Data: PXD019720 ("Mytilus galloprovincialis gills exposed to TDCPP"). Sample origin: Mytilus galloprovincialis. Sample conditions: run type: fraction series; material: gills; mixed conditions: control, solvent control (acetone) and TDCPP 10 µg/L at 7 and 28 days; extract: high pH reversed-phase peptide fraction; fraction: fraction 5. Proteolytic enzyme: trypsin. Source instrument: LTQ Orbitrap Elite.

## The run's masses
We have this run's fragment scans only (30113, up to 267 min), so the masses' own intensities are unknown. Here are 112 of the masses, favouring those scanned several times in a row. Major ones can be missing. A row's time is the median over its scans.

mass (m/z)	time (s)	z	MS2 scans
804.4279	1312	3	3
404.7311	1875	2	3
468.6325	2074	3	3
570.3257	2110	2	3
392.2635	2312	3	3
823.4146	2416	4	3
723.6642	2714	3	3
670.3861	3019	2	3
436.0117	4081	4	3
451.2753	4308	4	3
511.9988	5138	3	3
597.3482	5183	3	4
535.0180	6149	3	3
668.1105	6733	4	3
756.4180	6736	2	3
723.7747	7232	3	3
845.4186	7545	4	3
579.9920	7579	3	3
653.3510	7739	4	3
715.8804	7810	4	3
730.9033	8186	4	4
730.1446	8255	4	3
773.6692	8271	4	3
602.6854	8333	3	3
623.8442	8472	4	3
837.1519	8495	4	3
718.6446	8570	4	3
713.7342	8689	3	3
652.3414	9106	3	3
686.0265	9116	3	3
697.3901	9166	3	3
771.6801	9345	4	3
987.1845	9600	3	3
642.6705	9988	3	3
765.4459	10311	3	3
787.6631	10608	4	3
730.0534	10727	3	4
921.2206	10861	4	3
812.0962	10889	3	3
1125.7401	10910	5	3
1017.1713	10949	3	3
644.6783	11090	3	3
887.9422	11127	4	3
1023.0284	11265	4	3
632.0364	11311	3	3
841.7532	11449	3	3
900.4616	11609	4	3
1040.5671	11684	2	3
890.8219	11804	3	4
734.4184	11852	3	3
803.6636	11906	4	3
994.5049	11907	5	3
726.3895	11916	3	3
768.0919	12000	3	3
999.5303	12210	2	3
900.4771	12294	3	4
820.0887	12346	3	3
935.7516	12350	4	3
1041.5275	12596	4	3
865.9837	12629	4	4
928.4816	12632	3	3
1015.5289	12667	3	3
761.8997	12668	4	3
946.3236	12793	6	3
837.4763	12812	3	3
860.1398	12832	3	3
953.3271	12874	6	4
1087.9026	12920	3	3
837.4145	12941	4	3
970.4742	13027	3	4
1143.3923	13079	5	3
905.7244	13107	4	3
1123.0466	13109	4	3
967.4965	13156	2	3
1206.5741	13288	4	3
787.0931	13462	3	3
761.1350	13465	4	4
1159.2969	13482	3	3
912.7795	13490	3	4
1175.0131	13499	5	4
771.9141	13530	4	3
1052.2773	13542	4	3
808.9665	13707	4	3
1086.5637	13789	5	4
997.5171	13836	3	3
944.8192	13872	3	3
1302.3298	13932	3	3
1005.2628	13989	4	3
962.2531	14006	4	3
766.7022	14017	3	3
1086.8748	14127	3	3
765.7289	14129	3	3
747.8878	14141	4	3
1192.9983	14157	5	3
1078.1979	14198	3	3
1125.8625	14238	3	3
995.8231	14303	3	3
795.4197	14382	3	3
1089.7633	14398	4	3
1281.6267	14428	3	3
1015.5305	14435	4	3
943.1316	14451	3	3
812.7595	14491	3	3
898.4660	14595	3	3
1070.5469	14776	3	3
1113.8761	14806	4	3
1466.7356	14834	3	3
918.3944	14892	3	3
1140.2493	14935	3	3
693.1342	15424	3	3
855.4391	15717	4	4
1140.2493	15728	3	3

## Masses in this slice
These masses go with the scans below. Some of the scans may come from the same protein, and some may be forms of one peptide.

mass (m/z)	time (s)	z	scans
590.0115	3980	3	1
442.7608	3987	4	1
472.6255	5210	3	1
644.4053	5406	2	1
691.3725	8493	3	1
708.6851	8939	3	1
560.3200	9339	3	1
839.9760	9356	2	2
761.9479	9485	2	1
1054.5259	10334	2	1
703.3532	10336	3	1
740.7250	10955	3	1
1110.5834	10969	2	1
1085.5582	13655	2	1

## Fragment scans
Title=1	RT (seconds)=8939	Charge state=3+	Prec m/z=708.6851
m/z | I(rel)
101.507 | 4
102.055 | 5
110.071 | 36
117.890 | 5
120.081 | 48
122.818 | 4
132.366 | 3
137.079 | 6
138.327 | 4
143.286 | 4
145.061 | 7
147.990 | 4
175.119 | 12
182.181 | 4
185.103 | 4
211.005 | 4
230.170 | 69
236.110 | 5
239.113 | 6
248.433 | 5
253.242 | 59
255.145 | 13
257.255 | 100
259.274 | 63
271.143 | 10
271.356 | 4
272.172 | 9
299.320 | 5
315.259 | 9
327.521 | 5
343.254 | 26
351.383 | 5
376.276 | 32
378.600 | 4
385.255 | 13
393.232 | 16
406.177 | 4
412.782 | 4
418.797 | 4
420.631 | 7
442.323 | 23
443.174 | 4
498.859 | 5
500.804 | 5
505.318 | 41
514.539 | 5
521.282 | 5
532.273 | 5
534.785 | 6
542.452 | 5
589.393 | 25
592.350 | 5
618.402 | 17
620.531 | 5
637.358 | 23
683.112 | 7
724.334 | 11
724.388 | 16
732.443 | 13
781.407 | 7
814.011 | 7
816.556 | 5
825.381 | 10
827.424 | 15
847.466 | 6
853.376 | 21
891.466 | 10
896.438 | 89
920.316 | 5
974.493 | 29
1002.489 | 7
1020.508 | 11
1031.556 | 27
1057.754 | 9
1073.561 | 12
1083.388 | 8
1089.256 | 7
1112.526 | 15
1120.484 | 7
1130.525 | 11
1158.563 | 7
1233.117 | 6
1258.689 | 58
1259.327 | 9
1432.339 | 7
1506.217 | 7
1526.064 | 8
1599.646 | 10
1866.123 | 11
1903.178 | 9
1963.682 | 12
Peaks accounted for: y1 at 376.276; y2 at 505.318; y3 at 618.402; y4 at 732.443; y5 at 847.466; b1 at 393.232; b3 at 637.358; b4 at 724.388; b5 at 781.407; b6 at 896.438; b8 at 1130.525; y7-H2O 2+ at 532.273; b8-H2O at 1112.526; E immonium at 102.055; F immonium at 120.081; intact tag at 230.170
Candidate: (+229.16)-YIMSGDFSM(+15.99)DNLEK(+229.16) (99%)
Source protein: Protein disulfide-isomerase (MGAL_10B041861, A0A8B6G1S8)

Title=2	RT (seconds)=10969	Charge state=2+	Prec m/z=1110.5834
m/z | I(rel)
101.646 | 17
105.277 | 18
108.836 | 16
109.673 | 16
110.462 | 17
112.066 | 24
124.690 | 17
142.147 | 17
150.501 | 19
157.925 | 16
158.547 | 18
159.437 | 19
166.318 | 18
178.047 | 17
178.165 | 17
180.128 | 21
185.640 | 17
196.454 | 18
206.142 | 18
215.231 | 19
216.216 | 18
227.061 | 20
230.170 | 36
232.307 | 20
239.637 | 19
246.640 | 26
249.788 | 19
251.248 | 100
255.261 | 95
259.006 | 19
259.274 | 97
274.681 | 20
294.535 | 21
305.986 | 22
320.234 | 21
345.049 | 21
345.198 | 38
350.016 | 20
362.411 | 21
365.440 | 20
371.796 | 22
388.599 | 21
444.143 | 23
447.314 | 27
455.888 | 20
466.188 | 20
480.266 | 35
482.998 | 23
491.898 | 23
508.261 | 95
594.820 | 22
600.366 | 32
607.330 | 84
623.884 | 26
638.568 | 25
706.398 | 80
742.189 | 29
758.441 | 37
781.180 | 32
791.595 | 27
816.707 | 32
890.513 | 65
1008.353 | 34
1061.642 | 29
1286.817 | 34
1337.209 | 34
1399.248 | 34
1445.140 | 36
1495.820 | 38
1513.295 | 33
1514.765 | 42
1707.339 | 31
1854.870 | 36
Peaks accounted for: y2 at 447.314; y7 at 890.513; y13 at 1514.765; b1 at 345.198; b2 at 508.261; b3 at 607.330; b4 at 706.398; a2 at 480.266; intact tag at 230.170
Candidate: (+229.16)-DYVVAGFFSDGGSELAK(+229.16) (90%)
Source protein: Protein disulfide-isomerase (MGAL_10B041861, A0A8B6G1S8)

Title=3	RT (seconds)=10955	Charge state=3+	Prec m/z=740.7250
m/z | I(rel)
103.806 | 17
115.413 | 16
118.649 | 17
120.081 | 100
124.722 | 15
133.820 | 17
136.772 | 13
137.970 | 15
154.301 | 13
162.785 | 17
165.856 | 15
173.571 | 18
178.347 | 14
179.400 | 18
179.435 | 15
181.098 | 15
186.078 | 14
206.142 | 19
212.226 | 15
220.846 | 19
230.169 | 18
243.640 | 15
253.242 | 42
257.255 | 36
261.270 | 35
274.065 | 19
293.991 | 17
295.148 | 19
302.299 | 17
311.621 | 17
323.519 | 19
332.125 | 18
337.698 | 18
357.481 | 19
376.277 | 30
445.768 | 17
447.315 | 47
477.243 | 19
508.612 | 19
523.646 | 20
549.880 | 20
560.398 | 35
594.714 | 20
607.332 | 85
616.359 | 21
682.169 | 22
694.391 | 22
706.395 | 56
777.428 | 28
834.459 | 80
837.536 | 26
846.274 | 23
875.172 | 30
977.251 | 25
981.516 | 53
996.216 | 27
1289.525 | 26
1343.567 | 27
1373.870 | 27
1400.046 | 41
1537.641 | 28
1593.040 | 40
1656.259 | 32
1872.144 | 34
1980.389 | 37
Same neutral mass as scan 2, at another charge and at about the same time. The peaks in common include that scan's b3, b4 and y2.
Peaks accounted for: y1 at 376.277; y2 at 447.315; y3 at 560.398; y7 2+ at 445.768; b3 at 607.332; b4 at 706.395; b5 at 777.428; b6 at 834.459; b7 at 981.516; F immonium at 120.081; intact tag at 230.169
Candidate: (+229.16)-DYVVAGFFSDGGSELAK(+229.16) (99%)
Source protein: Protein disulfide-isomerase (MGAL_10B041861, A0A8B6G1S8)

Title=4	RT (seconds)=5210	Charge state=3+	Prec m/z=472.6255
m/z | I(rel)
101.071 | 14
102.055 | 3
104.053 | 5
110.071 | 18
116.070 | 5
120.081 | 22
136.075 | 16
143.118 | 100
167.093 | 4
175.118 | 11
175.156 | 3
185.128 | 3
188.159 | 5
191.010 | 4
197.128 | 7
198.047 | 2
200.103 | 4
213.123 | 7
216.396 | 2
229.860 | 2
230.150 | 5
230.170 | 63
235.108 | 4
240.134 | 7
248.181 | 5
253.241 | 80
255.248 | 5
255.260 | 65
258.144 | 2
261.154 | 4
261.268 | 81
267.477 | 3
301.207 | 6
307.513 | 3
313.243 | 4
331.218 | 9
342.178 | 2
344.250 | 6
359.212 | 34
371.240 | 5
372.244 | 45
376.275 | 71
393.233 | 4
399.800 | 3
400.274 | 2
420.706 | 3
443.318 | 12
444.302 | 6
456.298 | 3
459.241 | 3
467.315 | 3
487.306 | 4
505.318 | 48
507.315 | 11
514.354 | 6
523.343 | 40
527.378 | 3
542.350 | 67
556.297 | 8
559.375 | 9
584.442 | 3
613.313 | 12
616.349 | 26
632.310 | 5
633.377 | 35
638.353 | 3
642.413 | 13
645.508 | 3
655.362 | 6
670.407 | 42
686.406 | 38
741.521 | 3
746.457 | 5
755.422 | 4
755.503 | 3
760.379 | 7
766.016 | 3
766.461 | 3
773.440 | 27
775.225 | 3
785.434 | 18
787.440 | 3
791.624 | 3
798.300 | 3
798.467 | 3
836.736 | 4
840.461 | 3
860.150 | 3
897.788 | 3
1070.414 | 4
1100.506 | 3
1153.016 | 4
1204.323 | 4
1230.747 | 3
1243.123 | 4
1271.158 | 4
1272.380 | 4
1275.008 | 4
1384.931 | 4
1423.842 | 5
Peaks accounted for: y1 at 376.275; y2 at 505.318; y3 at 633.377; y4 at 746.457; b1 at 301.207; b2 at 372.244; b4 at 542.350; b5 at 670.407; y2-H2O at 487.306; y3-NH3 at 616.349; b6-NH3 at 766.461; a2 at 344.250; a3 at 443.318; a4 at 514.354; a5 at 642.413; Q immonium at 101.071; E immonium at 102.055; intact tag at 230.170
Candidate: (+229.16)-AAVAQLQEK(+229.16) (99%)
Source protein: a variant or close relative of carbonyl reductase (NADPH) (MGAL_10B091038, A0A8B6FN73)

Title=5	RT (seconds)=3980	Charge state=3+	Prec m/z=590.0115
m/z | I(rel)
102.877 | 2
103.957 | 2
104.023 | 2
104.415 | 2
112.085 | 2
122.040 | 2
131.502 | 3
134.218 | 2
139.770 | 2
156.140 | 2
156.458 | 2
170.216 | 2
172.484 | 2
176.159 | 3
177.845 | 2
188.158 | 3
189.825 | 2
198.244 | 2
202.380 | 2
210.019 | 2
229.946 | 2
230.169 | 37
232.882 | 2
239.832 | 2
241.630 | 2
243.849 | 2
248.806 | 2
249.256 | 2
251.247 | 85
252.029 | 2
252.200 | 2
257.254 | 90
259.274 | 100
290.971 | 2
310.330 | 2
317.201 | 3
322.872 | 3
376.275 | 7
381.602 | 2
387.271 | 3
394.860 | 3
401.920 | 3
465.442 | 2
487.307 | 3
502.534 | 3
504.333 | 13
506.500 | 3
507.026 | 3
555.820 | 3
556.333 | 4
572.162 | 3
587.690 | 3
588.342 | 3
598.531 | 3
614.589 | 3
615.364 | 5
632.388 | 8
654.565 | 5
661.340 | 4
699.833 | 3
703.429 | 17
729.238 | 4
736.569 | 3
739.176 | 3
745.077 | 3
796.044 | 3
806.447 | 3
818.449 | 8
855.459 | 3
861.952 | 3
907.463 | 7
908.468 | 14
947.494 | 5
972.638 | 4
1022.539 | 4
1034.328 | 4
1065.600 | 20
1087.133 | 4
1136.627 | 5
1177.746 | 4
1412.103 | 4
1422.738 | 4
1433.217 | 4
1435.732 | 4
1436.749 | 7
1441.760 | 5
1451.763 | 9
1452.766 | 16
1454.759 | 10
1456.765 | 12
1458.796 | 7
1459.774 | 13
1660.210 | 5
Peaks accounted for: y1 at 376.275; y2 at 504.333; y3 at 632.388; y4 at 703.429; y5 at 818.449; y6 at 947.494; b1 at 317.201; b5 at 1065.600; b6 at 1136.627; y2-NH3 at 487.307; y3-NH3 at 615.364; intact tag at 230.169
Candidate: (+229.16)-SK(+229.16)FEDAQQK(+229.16) (90%)
Source protein: Protein disulfide-isomerase (MGAL_10B041861, A0A8B6G1S8)

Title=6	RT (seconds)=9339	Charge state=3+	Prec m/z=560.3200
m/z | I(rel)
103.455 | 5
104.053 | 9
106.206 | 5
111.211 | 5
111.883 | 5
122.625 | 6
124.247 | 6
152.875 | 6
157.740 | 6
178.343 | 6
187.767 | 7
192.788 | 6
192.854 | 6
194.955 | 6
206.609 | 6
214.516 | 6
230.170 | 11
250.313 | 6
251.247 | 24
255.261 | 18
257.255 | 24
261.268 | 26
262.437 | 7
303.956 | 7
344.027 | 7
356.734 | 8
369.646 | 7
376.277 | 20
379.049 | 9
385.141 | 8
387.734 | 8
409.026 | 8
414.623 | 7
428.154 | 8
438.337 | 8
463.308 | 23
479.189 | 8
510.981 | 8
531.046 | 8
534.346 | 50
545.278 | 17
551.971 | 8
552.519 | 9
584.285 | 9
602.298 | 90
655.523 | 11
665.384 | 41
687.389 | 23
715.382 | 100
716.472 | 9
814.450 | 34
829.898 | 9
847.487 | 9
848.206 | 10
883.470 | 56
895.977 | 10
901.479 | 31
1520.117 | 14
Peaks accounted for: y1 at 376.277; y2 at 463.308; y3 at 534.346; y4 at 665.384; b3 at 545.278; b4 at 602.298; b5 at 715.382; b6 at 814.450; b7 at 901.479; y6-H2O at 847.487; b4-H2O at 584.285; b7-H2O at 883.470; a5 at 687.389; M immonium at 104.053; intact tag at 230.170
Candidate: (+229.16)-EADGIVSLMASK(+229.16) (99%)
Source protein: Protein disulfide-isomerase (MGAL_10B041861, A0A8B6G1S8)

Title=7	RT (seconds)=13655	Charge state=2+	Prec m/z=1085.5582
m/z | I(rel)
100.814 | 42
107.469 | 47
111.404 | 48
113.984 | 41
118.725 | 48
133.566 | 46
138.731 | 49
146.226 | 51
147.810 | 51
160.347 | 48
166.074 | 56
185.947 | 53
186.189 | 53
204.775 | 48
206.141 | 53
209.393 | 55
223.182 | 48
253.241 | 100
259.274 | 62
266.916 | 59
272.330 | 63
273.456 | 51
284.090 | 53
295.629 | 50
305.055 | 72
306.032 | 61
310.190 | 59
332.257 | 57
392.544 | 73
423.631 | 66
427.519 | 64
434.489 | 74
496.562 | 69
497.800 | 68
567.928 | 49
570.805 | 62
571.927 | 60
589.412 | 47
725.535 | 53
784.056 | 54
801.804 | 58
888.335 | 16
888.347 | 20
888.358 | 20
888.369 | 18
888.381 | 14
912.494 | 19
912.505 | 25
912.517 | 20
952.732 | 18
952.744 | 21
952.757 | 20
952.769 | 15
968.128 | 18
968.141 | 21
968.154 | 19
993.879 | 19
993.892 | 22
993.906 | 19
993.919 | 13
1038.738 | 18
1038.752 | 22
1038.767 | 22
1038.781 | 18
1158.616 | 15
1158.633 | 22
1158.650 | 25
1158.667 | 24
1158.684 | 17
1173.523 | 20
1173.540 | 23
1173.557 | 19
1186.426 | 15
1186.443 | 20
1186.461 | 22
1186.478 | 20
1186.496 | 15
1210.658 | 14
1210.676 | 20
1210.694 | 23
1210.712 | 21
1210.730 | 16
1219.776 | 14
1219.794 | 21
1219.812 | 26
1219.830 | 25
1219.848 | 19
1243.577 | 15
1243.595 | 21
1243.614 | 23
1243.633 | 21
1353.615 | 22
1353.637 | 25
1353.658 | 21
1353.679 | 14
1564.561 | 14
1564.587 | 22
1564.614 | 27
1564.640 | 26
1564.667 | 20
Peaks accounted for: no ion series assigned
Candidate: none found

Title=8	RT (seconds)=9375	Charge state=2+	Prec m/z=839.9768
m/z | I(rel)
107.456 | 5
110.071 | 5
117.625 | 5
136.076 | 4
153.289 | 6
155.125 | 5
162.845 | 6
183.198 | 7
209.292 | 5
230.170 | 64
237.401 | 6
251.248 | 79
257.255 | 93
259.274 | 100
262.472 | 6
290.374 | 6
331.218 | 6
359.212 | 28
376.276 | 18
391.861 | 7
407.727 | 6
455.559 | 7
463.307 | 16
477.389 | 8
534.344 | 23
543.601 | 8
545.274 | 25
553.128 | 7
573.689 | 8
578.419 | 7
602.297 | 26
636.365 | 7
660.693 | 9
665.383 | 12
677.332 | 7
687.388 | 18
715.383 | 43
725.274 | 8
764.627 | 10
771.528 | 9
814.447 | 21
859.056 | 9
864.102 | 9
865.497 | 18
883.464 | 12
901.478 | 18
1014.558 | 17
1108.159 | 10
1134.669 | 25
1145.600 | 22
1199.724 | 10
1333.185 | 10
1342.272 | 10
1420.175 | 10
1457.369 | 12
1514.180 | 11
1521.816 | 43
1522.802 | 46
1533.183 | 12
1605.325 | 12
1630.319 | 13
The same neutral mass as scan 6, in a different charge state. Shared peaks include that scan's b4, b5, b6, b7, y1, y2, y3 and y4.
Peaks accounted for: y1 at 376.276; y2 at 463.307; y3 at 534.344; y4 at 665.383; y6 at 865.497; y9 at 1134.669; b1 at 359.212; b3 at 545.274; b4 at 602.297; b5 at 715.383; b6 at 814.447; b7 at 901.478; b8 at 1014.558; b9 at 1145.600; b7-H2O at 883.464; a1 at 331.218; a5 at 687.388; intact tag at 230.170
Candidate: (+229.16)-EADGIVSLMASK(+229.16) (99%)
Source protein: Protein disulfide-isomerase (MGAL_10B041861, A0A8B6G1S8)

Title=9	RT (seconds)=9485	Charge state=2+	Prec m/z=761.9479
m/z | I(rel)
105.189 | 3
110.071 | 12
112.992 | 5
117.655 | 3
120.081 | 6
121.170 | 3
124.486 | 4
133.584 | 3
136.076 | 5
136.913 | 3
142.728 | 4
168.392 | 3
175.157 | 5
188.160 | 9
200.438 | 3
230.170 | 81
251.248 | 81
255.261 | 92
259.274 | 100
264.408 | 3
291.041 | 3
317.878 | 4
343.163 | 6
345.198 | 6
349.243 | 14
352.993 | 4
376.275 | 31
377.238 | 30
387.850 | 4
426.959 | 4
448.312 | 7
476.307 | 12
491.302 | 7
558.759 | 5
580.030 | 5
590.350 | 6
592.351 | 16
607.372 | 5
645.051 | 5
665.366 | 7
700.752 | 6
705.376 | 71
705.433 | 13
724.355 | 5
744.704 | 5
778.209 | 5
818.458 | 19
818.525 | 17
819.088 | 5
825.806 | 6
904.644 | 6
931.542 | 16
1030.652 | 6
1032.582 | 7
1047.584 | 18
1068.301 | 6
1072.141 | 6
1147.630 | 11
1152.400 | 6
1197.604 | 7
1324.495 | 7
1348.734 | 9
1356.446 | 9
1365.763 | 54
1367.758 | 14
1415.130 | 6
Peaks accounted for: y1 at 376.275; y2 at 491.302; y3 at 592.351; y4 at 705.433; y5 at 818.525; y7 at 1047.584; b1 at 377.238; b2 at 476.307; b3 at 590.350; b4 at 705.376; b5 at 818.458; b6 at 931.542; a1 at 349.243; a2 at 448.312; internal-NDL at 343.163; F immonium at 120.081; intact tag at 230.170
Candidate: (+229.16)-FVNDLLTDK(+229.16) (99%)
Source protein: Protein disulfide-isomerase (MGAL_10B041861, A0A8B6G1S8)

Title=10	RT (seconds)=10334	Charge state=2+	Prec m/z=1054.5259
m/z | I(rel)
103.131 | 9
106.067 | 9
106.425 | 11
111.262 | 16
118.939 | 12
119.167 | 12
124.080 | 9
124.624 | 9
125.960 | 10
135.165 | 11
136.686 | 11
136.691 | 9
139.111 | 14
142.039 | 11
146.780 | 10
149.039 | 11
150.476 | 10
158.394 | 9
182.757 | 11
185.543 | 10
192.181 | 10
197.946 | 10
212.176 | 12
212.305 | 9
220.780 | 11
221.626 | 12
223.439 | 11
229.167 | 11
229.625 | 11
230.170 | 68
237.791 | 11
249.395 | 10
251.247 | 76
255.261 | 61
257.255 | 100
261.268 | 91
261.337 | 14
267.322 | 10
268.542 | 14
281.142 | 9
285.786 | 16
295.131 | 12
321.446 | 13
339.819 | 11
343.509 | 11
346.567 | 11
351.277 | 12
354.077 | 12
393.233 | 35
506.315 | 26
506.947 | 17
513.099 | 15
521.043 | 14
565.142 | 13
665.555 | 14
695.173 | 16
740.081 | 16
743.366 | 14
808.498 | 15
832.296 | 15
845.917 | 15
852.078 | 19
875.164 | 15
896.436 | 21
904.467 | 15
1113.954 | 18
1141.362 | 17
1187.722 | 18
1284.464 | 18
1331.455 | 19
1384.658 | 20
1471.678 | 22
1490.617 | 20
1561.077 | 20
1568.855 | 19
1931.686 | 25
Peaks accounted for: y10 at 1384.658; y11 at 1471.678; b1 at 393.233; b2 at 506.315; b6 at 896.436; intact tag at 230.170
Candidate: (+229.16)-YIMSGDFSMDNLEK(+229.16) (90%)
Source protein: Protein disulfide-isomerase (MGAL_10B041861, A0A8B6G1S8)

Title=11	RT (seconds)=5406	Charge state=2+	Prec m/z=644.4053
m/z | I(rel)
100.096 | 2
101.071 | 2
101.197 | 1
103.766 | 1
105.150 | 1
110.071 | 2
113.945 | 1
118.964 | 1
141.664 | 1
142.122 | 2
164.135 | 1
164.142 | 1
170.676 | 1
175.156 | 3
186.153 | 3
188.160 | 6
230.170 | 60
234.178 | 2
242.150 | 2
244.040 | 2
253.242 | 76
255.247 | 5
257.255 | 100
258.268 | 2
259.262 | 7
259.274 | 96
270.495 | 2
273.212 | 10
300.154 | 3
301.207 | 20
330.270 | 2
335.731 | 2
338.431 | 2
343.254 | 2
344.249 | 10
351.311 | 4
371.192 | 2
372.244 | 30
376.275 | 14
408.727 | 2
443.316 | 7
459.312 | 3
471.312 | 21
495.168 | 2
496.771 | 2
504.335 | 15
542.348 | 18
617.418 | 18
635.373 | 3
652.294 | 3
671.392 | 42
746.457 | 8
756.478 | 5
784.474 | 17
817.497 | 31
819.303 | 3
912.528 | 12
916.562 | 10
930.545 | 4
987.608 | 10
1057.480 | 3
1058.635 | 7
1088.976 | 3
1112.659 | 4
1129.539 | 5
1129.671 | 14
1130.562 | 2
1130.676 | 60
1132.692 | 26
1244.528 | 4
Peaks accounted for: y1 at 376.275; y2 at 504.335; y3 at 617.418; y4 at 746.457; y5 at 817.497; y6 at 916.562; y7 at 987.608; b1 at 301.207; b2 at 372.244; b3 at 471.312; b4 at 542.348; b5 at 671.392; b6 at 784.474; b7 at 912.528; a1 at 273.212; a2 at 344.249; a3 at 443.316; a6 at 756.478; internal-AVA at 242.150; internal-VAE at 300.154; internal-ELQ at 371.192; Q immonium at 101.071; intact tag at 230.170
Candidate: (+229.16)-AAVAELQK(+229.16) (99%)
Source protein: carbonyl reductase (NADPH) (MGAL_10B091038, A0A8B6FN73)

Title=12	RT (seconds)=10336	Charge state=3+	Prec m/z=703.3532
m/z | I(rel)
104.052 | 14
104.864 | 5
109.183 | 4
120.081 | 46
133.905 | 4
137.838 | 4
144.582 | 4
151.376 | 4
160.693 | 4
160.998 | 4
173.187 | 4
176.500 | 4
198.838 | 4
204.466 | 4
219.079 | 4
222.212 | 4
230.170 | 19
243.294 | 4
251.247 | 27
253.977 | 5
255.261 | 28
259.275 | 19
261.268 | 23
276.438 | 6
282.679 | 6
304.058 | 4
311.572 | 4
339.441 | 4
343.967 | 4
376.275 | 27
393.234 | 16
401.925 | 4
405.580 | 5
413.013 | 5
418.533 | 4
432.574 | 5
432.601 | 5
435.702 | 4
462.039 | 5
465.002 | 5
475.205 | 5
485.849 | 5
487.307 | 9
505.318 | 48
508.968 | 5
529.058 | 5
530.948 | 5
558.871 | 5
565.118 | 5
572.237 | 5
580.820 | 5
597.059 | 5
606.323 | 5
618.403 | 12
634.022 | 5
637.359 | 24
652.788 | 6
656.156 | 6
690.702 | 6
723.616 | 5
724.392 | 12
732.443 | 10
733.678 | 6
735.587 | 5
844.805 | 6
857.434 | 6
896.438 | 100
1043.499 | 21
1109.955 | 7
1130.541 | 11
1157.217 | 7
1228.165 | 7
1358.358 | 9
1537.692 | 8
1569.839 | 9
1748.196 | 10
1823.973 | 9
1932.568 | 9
Compared with scan 1, this peptide measures about 16.00 Da lighter. Recurring here: scan 1's b3, b4, b6, b8, y1, y2, y3 and y4.
Peaks accounted for: y1 at 376.275; y2 at 505.318; y3 at 618.403; y4 at 732.443; b1 at 393.234; b3 at 637.359; b4 at 724.392; b6 at 896.438; b7 at 1043.499; b8 at 1130.541; y2-H2O at 487.307; internal-MS at 219.079; M immonium at 104.052; F immonium at 120.081; intact tag at 230.170
Candidate: (+229.16)-YIMSGDFSMDNLEK(+229.16) (99%)
Source protein: Protein disulfide-isomerase (MGAL_10B041861, A0A8B6G1S8)

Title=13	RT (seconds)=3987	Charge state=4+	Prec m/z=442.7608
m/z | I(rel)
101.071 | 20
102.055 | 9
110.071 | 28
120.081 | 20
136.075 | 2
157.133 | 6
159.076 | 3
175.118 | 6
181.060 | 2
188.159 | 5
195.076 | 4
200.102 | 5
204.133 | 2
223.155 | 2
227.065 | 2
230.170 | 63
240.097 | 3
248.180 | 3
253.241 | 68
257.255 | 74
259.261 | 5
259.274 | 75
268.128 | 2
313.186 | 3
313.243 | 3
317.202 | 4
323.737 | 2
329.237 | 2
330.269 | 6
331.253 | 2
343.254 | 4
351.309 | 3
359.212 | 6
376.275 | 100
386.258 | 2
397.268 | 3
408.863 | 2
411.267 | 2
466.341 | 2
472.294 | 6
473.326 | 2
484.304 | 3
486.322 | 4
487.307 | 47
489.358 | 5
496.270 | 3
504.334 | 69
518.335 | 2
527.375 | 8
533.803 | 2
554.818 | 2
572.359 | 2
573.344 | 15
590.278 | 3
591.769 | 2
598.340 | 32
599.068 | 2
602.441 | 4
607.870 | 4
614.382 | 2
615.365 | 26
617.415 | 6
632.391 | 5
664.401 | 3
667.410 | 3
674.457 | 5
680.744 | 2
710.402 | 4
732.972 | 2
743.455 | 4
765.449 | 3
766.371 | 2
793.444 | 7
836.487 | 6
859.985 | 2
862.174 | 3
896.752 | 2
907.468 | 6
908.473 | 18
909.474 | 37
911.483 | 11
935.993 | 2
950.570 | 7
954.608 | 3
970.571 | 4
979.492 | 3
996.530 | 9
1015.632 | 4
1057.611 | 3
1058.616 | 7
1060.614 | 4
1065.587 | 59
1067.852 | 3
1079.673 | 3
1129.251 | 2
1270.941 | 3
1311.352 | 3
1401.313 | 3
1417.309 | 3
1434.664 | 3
The same neutral mass as scan 5, in a different charge state and at about the same time. Shared peaks include scan 5's b1, b5, y1, y2 and y3.
Peaks accounted for: y1 at 376.275; y2 at 504.334; y3 at 632.391; b1 at 317.202; b2 at 674.457; b3 2+ at 411.267; b4 at 950.570; b5 at 1065.587; y2-H2O at 486.322; y2-NH3 at 487.307; y3-H2O at 614.382; y3-NH3 at 615.365; Q immonium at 101.071; E immonium at 102.055; F immonium at 120.081; intact tag at 230.170
Candidate: (+229.16)-SK(+229.16)FEDAQQK(+229.16) (99%)
Source protein: Protein disulfide-isomerase (MGAL_10B041861, A0A8B6G1S8)

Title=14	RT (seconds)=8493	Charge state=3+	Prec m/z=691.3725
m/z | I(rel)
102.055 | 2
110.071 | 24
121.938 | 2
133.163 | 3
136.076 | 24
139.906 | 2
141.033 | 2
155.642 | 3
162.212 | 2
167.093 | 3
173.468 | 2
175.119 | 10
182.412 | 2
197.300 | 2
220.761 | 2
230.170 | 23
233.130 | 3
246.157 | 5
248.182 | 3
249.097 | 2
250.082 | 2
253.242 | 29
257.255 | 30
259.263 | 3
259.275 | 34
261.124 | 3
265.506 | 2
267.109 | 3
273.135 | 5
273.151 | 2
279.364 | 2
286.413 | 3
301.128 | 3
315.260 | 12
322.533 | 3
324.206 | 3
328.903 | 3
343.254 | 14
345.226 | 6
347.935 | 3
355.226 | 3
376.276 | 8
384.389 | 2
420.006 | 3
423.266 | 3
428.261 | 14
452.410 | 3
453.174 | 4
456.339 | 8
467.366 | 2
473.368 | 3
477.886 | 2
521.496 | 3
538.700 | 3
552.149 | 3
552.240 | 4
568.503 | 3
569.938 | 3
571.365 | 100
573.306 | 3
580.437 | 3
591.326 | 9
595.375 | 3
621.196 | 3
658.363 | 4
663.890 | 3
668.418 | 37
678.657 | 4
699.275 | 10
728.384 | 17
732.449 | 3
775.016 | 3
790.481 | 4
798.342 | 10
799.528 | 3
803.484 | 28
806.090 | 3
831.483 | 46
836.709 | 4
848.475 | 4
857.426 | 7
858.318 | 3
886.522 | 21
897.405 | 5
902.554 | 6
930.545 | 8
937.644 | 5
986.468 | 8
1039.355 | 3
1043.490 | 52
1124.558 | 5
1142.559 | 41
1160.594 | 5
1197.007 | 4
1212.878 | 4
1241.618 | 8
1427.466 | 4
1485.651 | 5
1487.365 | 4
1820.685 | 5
Peaks accounted for: y1 at 175.119; y2 at 246.157; y3 at 345.226; y4 at 428.261; y5 at 591.326; y6 at 728.384; y7 at 857.426; y8 at 986.468; y9 at 1043.490; y10 at 1142.559; y11 at 1241.618; b1 at 343.254; b2 at 456.339; b3 at 571.365; b4 at 668.418; b5 at 831.483; b6 at 930.545; y10-H2O at 1124.558; a1 at 315.260; a5 at 803.484; a6 at 902.554; internal-PY-CO at 233.130; internal-EH-H2O at 249.097; internal-PY at 261.124; internal-EH at 267.109; internal-HY-CO at 273.135; internal-HY at 301.128; internal-GEEH at 453.174; E immonium at 102.055; H immonium at 110.071; Y immonium at 136.076; intact tag at 230.170
Candidate: (+229.16)-ILDPYVVGEEHYT(-18.01)VAR (90%)
Source protein: ATP synthase subunit beta (MGAL_10B034457, A0A8B6H7T7)

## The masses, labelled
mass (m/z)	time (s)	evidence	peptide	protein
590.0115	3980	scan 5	(+229.16)-SK(+229.16)FEDAQQK(+229.16)	Protein disulfide-isomerase (A0A8B6G1S8)
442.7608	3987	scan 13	(+229.16)-SK(+229.16)FEDAQQK(+229.16)	Protein disulfide-isomerase (A0A8B6G1S8)
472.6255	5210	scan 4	(+229.16)-AAVAQLQEK(+229.16)	a variant or close relative of carbonyl reductase (NADPH) (A0A8B6FN73)
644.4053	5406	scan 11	(+229.16)-AAVAELQK(+229.16)	carbonyl reductase (NADPH) (A0A8B6FN73)
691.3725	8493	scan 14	(+229.16)-ILDPYVVGEEHYT(-18.01)VAR	ATP synthase subunit beta (A0A8B6H7T7)
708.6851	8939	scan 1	(+229.16)-YIMSGDFSM(+15.99)DNLEK(+229.16)	Protein disulfide-isomerase (A0A8B6G1S8)
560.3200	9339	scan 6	(+229.16)-EADGIVSLMASK(+229.16)	Protein disulfide-isomerase (A0A8B6G1S8)
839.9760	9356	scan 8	(+229.16)-EADGIVSLMASK(+229.16)	Protein disulfide-isomerase (A0A8B6G1S8)
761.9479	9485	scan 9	(+229.16)-FVNDLLTDK(+229.16)	Protein disulfide-isomerase (A0A8B6G1S8)
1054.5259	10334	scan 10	(+229.16)-YIMSGDFSMDNLEK(+229.16)	Protein disulfide-isomerase (A0A8B6G1S8)
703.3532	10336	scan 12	(+229.16)-YIMSGDFSMDNLEK(+229.16)	Protein disulfide-isomerase (A0A8B6G1S8)
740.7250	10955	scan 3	(+229.16)-DYVVAGFFSDGGSELAK(+229.16)	Protein disulfide-isomerase (A0A8B6G1S8)
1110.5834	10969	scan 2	(+229.16)-DYVVAGFFSDGGSELAK(+229.16)	Protein disulfide-isomerase (A0A8B6G1S8)
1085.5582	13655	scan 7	unlabelled	-

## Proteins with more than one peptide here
- Scans 1, 2, 3, 5, 6, 8, 9, 10, 12 and 13: 5 peptides of Protein disulfide-isomerase (MGAL_10B041861, A0A8B6G1S8). These scans cover residues 112-123, 145-161, 204-212 and 324-346 of its 492 residues.
- Scans 4 and 11: 2 peptides of carbonyl reductase (NADPH) (MGAL_10B091038, A0A8B6FN73) or of its close relatives.